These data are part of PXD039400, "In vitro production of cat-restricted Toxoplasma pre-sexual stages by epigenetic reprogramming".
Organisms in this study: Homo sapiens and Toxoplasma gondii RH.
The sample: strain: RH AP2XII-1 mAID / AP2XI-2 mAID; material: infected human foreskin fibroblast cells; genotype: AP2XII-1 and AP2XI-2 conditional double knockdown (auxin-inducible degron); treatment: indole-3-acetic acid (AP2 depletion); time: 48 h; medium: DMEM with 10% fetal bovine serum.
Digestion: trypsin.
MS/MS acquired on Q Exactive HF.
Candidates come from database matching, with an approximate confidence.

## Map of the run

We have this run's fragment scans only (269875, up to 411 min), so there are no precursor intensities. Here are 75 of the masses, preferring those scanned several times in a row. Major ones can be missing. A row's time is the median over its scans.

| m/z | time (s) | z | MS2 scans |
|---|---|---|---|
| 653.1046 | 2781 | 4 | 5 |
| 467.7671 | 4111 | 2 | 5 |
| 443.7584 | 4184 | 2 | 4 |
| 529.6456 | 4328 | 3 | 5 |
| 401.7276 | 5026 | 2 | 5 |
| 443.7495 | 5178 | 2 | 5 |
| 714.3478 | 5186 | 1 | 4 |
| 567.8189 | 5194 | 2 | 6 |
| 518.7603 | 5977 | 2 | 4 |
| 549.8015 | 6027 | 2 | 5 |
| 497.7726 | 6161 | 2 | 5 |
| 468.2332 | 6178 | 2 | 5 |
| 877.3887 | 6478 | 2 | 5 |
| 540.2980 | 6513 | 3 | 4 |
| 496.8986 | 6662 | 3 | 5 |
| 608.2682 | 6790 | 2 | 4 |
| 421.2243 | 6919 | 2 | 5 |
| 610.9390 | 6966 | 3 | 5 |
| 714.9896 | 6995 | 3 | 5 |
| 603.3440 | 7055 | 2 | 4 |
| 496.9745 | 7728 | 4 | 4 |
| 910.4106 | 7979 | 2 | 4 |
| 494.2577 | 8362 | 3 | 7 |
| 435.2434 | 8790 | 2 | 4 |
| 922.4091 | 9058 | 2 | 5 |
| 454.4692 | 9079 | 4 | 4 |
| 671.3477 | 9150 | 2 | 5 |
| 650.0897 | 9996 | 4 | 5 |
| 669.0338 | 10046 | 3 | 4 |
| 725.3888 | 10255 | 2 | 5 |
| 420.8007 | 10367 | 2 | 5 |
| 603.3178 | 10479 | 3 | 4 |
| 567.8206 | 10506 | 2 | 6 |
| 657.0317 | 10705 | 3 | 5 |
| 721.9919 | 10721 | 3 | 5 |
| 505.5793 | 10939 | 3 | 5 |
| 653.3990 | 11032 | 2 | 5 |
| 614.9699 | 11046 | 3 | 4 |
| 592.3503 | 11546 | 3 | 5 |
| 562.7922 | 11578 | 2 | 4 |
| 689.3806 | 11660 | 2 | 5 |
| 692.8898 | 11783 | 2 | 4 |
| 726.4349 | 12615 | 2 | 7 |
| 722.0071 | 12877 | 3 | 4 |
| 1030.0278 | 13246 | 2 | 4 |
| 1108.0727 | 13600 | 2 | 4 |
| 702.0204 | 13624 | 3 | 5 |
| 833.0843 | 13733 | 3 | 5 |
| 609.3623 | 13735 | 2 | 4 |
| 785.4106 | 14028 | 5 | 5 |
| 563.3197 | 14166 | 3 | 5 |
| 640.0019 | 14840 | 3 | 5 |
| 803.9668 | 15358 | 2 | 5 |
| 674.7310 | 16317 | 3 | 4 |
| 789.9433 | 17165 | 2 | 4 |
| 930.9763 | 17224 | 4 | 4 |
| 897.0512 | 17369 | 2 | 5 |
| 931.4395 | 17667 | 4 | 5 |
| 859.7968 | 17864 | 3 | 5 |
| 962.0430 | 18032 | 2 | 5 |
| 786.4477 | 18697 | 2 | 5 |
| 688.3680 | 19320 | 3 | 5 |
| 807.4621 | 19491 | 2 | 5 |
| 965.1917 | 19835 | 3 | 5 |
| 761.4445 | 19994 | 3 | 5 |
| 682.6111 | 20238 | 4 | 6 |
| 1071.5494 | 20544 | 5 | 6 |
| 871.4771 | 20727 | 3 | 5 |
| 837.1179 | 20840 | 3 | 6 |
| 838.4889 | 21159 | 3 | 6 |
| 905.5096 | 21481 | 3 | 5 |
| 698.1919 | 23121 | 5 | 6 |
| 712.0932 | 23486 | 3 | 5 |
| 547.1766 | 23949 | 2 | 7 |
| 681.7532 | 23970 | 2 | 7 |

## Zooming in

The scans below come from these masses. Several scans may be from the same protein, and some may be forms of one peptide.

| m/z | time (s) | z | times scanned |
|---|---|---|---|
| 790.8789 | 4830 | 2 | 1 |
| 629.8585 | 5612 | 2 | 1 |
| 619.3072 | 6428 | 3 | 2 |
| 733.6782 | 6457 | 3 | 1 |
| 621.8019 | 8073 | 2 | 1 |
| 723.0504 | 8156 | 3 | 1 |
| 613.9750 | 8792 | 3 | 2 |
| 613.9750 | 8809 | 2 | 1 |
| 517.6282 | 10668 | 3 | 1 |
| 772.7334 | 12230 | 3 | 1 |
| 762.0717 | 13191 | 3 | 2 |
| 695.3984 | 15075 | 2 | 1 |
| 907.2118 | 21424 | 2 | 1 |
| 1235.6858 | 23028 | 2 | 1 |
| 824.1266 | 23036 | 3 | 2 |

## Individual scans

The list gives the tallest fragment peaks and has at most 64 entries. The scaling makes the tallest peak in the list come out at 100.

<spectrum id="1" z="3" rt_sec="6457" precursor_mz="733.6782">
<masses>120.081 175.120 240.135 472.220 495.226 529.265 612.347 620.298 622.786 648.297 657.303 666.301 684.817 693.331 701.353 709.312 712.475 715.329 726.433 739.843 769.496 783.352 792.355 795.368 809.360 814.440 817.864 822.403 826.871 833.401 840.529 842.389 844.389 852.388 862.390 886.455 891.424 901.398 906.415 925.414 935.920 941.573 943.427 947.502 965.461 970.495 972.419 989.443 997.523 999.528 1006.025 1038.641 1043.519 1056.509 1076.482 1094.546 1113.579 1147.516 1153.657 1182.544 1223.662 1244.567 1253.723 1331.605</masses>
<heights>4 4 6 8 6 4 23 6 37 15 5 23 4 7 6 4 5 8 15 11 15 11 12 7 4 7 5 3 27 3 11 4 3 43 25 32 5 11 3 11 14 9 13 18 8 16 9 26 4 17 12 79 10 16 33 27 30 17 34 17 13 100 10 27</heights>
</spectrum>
Suggested sequence: VSAAFASSFSPASHGFSEQER, 99%
Assignments: y1 +R at 175.120 | y5 at 648.297 | y6 +F at 795.368 | y7 +G at 852.388 | y8 +H at 989.443 | y8++ at 495.226 | y9 +S at 1076.482 | y10 +A at 1147.516 | y11 +P at 1244.567 | y11++ at 622.786 | y12 +S at 1331.605 | y12++ at 666.301 | y13++ +F at 739.843 | y14++ +S at 783.352 | y15++ +S at 826.871 | y16++ +A at 862.390 | y17++ +F at 935.920 | y8-NH3 at 972.419 | y12-H2O++ at 657.303 | y15-H2O++ at 817.864 | b3-H2O at 240.135 | Imm-F at 120.081
Another precursor seems to contribute: NAAGEADGEKVDPTAGPLLLTR, 3+, precursor 732.38. Ions: y6 at 712.475 | y7 at 769.496 | y8 at 840.529 | y11 at 1153.657

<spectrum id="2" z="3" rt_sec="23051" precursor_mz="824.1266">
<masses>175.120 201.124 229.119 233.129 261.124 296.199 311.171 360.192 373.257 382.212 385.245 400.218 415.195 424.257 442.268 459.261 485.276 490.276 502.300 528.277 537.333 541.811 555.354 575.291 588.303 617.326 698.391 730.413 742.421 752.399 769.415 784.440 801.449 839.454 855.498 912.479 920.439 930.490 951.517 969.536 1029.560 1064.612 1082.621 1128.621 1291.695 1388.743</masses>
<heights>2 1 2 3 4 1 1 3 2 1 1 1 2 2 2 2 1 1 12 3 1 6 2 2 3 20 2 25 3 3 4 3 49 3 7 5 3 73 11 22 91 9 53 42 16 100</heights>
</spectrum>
Suggested sequence: ISLAGLTQANLPYVVEAIDEVVR, 99%
Assignments: y1 +R at 175.120 | y3 +VV at 373.257 | y4 +E at 502.300 | y5 +D at 617.326 | y6 +I at 730.413 | y7 +A at 801.449 | y8 +E at 930.490 | y9 +V at 1029.560 | y10 +V at 1128.621 | y11 +Y at 1291.695 | y12 +P at 1388.743 | b2 +IS at 201.124 | b4 +LA at 385.245 | b5 +G at 442.268 | b6 +L at 555.354 | b9 +TQA at 855.498 | b10 +N at 969.536 | b11 +L at 1082.621 | y4-NH3 at 485.276 | y8-H2O at 912.479 | y13-H2O++ at 742.421 | b3-H2O at 296.199 | b5-H2O at 424.257 | b10-H2O at 951.517 | b11-H2O at 1064.612 | internal-VE at 229.119 | internal-PY-CO at 233.129 | internal-PY at 261.124 | internal-PYV at 360.192 | internal-GLTQ at 400.218 | internal-TQAN at 415.195 | internal-PYVV at 459.261 | internal-PYVVE at 588.303

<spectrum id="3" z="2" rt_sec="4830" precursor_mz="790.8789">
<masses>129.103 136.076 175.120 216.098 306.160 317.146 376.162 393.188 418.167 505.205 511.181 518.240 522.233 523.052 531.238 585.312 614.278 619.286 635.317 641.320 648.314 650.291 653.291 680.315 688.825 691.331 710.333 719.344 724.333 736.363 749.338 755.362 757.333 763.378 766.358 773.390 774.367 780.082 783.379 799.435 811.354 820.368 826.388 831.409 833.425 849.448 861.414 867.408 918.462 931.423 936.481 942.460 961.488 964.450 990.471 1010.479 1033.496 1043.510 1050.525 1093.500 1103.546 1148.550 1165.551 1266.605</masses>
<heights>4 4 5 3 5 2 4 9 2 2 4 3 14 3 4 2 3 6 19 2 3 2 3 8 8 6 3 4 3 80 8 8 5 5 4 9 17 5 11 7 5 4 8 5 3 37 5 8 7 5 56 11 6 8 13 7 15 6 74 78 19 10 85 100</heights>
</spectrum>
Suggested sequence: VSQTDNSITLEW(diox)R, 90%
Assignments: y1 +R at 175.120 | y2 +W(diox) at 393.188 | y3 +E at 522.233 | y4 +L at 635.317 | y5 +T at 736.363 | y6 +I at 849.448 | y7 +S at 936.481 | y8 +N at 1050.525 | y9 +D at 1165.551 | y10 +T at 1266.605 | b5 at 531.238 | y2-NH3 at 376.162 | y3-NH3 at 505.205 | y5-NH3 at 719.344 | y8-NH3 at 1033.496 | y11-H2O++ at 688.825 | internal-SQ at 216.098 | internal-SQT at 317.146

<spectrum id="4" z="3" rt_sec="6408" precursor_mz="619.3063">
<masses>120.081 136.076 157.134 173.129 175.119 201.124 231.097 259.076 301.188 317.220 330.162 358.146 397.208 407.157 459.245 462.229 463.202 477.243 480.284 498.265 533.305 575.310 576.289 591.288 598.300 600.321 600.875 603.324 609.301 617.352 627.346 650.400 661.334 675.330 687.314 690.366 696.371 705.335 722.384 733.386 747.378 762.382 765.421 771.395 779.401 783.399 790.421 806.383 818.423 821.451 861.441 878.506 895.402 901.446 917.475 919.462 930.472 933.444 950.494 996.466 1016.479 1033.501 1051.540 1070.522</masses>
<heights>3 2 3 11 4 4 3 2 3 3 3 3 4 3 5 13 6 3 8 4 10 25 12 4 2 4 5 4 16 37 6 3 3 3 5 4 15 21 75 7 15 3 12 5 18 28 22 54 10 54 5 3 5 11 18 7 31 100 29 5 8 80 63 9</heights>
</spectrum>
Suggested sequence: HITEQIGM(ox)FSYTGLSR, 99%
Assignments: y1 +R at 175.119 | y5 at 533.305 | y6 +Y at 696.371 | y7 +S at 783.399 | y8 +F at 930.472 | b5 at 609.301 | b6 +I at 722.384 | b7 +G at 779.401 | y10-CH4SO at 1070.522 | b5-H2O at 591.288 | b7-NH3 at 762.382 | Imm-F at 120.081 | Imm-Y at 136.076
Another precursor seems to contribute: ALTEVFIASER, 2+, precursor 618.34. Ions: y4 at 462.229 | y7 at 821.451 | y8 at 950.494 | y9 at 1051.540

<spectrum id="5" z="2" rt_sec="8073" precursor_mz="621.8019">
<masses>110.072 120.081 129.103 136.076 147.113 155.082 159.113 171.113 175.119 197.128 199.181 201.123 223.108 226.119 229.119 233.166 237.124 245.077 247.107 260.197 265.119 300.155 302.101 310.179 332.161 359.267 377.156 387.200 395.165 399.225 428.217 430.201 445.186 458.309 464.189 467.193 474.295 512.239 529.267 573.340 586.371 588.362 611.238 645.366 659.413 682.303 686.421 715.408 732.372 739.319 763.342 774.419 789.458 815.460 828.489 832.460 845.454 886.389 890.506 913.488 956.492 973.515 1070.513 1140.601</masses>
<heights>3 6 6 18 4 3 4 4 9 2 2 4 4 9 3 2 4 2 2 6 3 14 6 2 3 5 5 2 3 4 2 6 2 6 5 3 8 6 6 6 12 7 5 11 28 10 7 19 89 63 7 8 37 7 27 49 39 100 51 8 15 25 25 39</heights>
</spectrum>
Suggested sequence: ATALFGAFC(cam)ER, 99%
Assignments: y1 +R at 175.119 | y3 +C(cam)E at 464.189 | y5 +AF at 682.303 | y6 +G at 739.319 | y7 +F at 886.389 | y9 +AL at 1070.513 | b2-H2O at 155.082 | b3-H2O at 226.119 | Imm-F at 120.081

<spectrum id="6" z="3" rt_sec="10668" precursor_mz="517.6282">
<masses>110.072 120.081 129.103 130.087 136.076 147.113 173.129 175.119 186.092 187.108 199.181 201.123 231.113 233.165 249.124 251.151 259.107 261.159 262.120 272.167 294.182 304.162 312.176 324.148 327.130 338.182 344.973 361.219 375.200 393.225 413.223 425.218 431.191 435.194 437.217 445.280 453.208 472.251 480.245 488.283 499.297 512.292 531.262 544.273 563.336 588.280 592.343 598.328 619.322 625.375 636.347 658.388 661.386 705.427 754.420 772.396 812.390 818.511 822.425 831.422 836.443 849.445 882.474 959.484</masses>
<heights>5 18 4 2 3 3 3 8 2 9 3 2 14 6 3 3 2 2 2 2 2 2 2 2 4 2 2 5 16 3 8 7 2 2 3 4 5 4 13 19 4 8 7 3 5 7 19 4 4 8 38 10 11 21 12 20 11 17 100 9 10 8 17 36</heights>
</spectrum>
Suggested sequence: LSVQQLQEIVTHR, 90%
Assignments: y1 +R at 175.119 | y2 +H at 312.176 | y3 +T at 413.223 | y4 +V at 512.292 | y5 +I at 625.375 | y6 +E at 754.420 | y7 +Q at 882.474 | b2 +LS at 201.123 | a2 at 173.129 | Imm-H at 110.072

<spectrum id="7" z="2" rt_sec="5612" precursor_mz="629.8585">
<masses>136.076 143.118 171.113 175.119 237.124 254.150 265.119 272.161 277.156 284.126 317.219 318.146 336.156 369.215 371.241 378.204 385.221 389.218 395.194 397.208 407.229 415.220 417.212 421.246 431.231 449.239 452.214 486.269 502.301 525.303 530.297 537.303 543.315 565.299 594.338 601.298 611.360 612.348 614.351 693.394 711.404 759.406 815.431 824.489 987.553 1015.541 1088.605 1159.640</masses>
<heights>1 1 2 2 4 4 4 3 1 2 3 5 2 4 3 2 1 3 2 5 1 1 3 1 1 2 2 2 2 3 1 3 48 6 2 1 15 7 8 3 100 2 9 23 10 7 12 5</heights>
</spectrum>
Suggested sequence: VATYLPAPEGLK, 99%
Assignments: y3 +GLK at 317.219 | y5 +PE at 543.315 | y6 +A at 614.351 | y7 +P at 711.404 | y8 +L at 824.489 | y9 +Y at 987.553 | y10 +T at 1088.605 | y11 +A at 1159.640 | b2 +VA at 171.113 | b3 +T at 272.161 | y5-H2O at 525.303 | y7-H2O at 693.394 | b3-H2O at 254.150 | b4-H2O at 417.212 | b5-H2O at 530.297 | a2 at 143.118 | internal-TY-CO at 237.124 | internal-TY at 265.119 | internal-YL at 277.156 | internal-PEG at 284.126 | internal-ATY-H2O at 318.146 | internal-ATY at 336.156 | internal-TYL at 378.204 | internal-PAPE at 395.194 | internal-PEGL at 397.208 | internal-ATYL at 449.239 | internal-PAPEG at 452.214 | internal-PAPEGL at 565.299 | Imm-Y at 136.076

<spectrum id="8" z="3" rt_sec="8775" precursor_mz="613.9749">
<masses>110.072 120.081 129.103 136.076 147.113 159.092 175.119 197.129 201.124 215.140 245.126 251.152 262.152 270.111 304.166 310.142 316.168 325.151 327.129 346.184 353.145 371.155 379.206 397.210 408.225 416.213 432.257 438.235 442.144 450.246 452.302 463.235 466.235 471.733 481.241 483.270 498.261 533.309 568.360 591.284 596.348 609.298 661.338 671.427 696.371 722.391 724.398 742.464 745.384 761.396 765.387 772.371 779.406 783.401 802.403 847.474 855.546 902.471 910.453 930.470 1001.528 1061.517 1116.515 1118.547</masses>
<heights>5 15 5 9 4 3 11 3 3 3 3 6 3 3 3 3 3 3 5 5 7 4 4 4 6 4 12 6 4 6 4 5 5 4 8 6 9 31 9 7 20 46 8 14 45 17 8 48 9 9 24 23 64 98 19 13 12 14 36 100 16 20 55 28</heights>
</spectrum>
Compared with scan 4, this peptide measures about 15.99 Da lighter. Shared peaks include that scan's b5, b6, b7, y1, y5, y6, y7 and y8.
Suggested sequence: HITEQIGMFSYTGLSR, 99%
Assignments: y1 +R at 175.119 | y2 +S at 262.152 | y4 +GL at 432.257 | y5 +T at 533.309 | y6 +Y at 696.371 | y7 +S at 783.401 | y8 +F at 930.470 | y9 +M at 1061.517 | y10 +G at 1118.547 | b2 +HI at 251.152 | b4 +TE at 481.241 | b5 +Q at 609.298 | b6 +I at 722.391 | b7 +G at 779.406 | b8 +M at 910.453 | y2-NH3 at 245.126 | y7-H2O at 765.387 | b4-H2O at 463.235 | b5-H2O at 591.284 | b7-H2O at 761.396 | internal-IT-H2O at 197.129 | internal-LS at 201.124 | internal-IT at 215.140 | Imm-H at 110.072 | Imm-F at 120.081 | Imm-Y at 136.076

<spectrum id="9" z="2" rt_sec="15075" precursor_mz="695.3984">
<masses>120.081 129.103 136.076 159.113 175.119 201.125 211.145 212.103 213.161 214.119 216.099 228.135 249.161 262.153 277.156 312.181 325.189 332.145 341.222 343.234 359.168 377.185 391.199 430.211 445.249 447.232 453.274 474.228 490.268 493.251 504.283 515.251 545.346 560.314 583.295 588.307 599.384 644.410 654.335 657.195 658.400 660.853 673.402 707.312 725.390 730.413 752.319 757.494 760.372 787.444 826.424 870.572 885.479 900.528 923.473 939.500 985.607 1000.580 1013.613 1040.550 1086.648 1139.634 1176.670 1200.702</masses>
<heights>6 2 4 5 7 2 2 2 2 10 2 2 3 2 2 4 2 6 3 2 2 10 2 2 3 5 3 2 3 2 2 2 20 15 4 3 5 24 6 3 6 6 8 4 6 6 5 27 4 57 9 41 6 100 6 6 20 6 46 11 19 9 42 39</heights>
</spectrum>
Suggested sequence: VNYLLNLLNASR, 99%
Assignments: y1 +R at 175.119 | y2 +S at 262.153 | y4 +NA at 447.232 | y5 +L at 560.314 | y6 +L at 673.402 | y7 +N at 787.444 | y8 +L at 900.528 | y9 +L at 1013.613 | y10 +Y at 1176.670 | b2 +VN at 214.119 | b3 +Y at 377.185 | b4 +L at 490.268 | b3-H2O at 359.168 | internal-LN at 228.135 | internal-YL-CO at 249.161 | internal-YL at 277.156 | internal-LLN at 341.222 | internal-NYL at 391.199 | internal-NYLL at 504.283 | Imm-Y at 136.076
Another precursor seems to contribute: SVNTDLLVGLLSR, 2+, precursor 693.90. Ions: y5 at 545.346 | y6 at 644.410 | y7 at 757.494 | y9 at 985.607 | y10 at 1086.648 | y11 at 1200.702

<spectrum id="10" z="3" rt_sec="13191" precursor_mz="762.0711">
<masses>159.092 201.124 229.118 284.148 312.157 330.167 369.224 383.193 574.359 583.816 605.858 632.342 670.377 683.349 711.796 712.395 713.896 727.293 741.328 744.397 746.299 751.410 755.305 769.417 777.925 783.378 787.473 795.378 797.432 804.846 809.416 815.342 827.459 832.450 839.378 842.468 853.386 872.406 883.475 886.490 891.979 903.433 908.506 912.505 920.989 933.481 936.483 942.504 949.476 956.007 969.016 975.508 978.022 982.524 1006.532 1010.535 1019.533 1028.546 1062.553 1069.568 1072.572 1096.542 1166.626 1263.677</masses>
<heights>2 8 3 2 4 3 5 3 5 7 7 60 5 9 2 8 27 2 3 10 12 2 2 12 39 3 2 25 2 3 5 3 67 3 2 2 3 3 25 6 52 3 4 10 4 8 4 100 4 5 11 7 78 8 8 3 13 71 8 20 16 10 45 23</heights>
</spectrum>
Suggested sequence: DLTATEVQSETALLTWRPPR, 99%
Assignments: y3 +PPR at 369.224 | y10++ at 605.858 | y11++ +E at 670.377 | y12++ +S at 713.896 | y13++ +Q at 777.925 | y14++ +V at 827.459 | y15++ +E at 891.979 | y16++ +T at 942.504 | y17++ +A at 978.022 | y18++ +T at 1028.546 | b2 +DL at 229.118 | b3 +T at 330.167 | y7-NH3 at 908.506 | y13-NH3++ at 769.417 | y17-H2O++ at 969.016 | y18-H2O++ at 1019.533 | b3-H2O at 312.157 | b4-H2O at 383.193 | a2 at 201.124 | Imm-W at 159.092

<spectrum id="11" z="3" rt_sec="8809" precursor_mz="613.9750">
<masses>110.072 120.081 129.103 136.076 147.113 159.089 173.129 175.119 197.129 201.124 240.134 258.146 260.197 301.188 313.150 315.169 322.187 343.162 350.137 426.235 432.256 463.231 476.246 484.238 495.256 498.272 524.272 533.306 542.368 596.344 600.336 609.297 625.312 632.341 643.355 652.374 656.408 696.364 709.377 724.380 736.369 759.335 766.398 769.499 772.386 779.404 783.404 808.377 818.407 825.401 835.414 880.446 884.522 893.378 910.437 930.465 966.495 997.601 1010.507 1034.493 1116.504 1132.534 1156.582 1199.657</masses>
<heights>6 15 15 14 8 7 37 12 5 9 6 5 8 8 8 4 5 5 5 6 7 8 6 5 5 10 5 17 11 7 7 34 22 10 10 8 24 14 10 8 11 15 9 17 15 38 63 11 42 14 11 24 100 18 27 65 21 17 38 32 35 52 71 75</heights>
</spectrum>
Same precursor as scan 8. Shared peaks include scan 8's b7, b8, y1, y4, y5, y6, y7 and y8.
Suggested sequence: HITEQIGMFSYTGLSR, 99%
Assignments: y1 +R at 175.119 | y4 +GLS at 432.256 | y5 +T at 533.306 | y6 +Y at 696.364 | y7 +S at 783.404 | y8 +F at 930.465 | b5 at 609.297 | b7 +IG at 779.404 | b8 +M at 910.437 | y5-H2O++ at 258.146 | b4-H2O at 463.231 | Imm-H at 110.072 | Imm-F at 120.081 | Imm-Y at 136.076

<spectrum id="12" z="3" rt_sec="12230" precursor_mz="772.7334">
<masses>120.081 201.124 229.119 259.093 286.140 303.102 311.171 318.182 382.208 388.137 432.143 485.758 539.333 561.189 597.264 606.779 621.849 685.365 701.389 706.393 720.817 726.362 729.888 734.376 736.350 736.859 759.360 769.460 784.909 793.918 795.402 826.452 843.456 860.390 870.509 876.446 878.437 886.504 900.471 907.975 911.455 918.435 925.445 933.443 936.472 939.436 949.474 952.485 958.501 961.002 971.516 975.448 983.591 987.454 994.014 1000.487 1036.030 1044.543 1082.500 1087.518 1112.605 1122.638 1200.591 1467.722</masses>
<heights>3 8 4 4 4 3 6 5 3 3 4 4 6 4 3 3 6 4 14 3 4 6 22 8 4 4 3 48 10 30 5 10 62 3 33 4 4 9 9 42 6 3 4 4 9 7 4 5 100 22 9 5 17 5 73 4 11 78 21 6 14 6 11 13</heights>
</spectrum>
Suggested sequence: DLTATEVQSETALLTW(diox)RPPR, 35%
Assignments: y10++ at 621.849 | y12++ +SE at 729.888 | y13++ +Q at 793.918 | y14++ +V at 843.456 | y15++ +E at 907.975 | y16++ +T at 958.501 | y17++ +A at 994.014 | y18++ +T at 1044.543 | b2 +DL at 229.119 | y5-NH3 at 726.362 | y13-H2O++ at 784.909 | y18-NH3++ at 1036.030 | a2 at 201.124

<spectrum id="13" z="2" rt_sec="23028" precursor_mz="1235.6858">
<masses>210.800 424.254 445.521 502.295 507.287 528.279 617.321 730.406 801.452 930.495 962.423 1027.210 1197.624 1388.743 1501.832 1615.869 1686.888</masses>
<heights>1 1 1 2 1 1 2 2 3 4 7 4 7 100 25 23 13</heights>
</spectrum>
Same neutral mass as scan 2, at another charge and at about the same time. The peaks in common include scan 2's y4, y5, y6, y7, y8 and y12.
Suggested sequence: ISLAGLTQANLPYVVEAIDEVVR, 90%
Assignments: y4 at 502.295 | y5 +D at 617.321 | y6 +I at 730.406 | y7 +A at 801.452 | y8 +E at 930.495 | y12 at 1388.743 | y13 +L at 1501.832 | y14 +N at 1615.869 | y15 +A at 1686.888 | b5-H2O at 424.254

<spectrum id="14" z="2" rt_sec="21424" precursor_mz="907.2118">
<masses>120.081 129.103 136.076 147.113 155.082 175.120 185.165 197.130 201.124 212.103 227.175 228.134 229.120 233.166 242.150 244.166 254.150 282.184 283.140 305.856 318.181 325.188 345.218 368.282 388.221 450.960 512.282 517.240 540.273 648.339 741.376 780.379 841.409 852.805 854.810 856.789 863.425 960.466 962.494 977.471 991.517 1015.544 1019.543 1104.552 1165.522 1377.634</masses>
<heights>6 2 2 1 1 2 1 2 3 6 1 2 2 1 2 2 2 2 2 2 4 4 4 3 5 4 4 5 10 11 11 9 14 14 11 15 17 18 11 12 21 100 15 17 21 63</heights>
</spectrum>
Suggested sequence: no reliable match

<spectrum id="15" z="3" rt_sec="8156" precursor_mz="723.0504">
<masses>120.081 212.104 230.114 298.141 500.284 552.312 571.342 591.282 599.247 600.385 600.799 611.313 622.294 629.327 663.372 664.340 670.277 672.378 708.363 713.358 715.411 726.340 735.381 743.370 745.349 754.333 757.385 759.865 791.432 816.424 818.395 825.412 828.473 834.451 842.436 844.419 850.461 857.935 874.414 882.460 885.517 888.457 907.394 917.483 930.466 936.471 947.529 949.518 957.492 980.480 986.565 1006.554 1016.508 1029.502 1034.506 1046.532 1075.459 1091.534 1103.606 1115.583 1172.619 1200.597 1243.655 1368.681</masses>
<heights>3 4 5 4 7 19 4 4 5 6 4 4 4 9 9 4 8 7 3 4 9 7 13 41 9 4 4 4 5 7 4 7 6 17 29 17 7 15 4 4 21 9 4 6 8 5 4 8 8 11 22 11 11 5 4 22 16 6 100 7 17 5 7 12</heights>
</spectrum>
Suggested sequence: no reliable match

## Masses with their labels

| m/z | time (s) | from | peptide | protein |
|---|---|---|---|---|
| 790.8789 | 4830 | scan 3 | VSQTDNSITLEW(diox)R | TNC |
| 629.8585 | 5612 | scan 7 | VATYLPAPEGLK | TNC |
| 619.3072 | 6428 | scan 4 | HITEQIGM(ox)FSYTGLSR | Aspartate aminotransferase (A0A125YKR6) |
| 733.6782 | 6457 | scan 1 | VSAAFASSFSPASHGFSEQER | Phosphatidyl serine synthase (B9QAY6) |
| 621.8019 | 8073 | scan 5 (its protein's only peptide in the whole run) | ATALFGAFC(cam)ER | Palmitoyltransferase (B9PQ66) (rests on one peptide) |
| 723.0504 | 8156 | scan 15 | unassigned | - |
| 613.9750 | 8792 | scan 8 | HITEQIGMFSYTGLSR | Aspartate aminotransferase (A0A125YKR6) |
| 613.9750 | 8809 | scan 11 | HITEQIGMFSYTGLSR | Aspartate aminotransferase (A0A125YKR6) |
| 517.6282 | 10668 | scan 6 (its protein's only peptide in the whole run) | LSVQQLQEIVTHR | Myosin regulatory light chain, putative (B9PJ81) (rests on one peptide) |
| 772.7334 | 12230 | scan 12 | DLTATEVQSETALLTW(diox)RPPR (only a guess) | TNC, if the peptide is right |
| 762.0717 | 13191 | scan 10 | DLTATEVQSETALLTWRPPR | TNC |
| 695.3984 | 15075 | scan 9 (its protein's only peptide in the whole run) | VNYLLNLLNASR | Ribosomal L22p/L17e protein (V5B984) (rests on one peptide) |
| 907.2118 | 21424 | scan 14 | unassigned | - |
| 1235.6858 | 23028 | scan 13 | ISLAGLTQANLPYVVEAIDEVVR | Aspartate aminotransferase (A0A125YKR6) |
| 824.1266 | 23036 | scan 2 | ISLAGLTQANLPYVVEAIDEVVR | Aspartate aminotransferase (A0A125YKR6) |

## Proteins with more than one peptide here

- Scans 2, 4, 8, 11 and 13: 2 peptides of Aspartate aminotransferase (TGVEG_248600, A0A125YKR6, Toxoplasma gondii). These scans cover residues 535-550 and 570-592 of its 597 residues.
- Scans 3, 7 and 10: 3 peptides of Tenascin (TNC, P24821, Homo sapiens). These scans cover residues 708-719, 902-914 and 1892-1911 of its 2201 residues. Scan 12 may belong here too.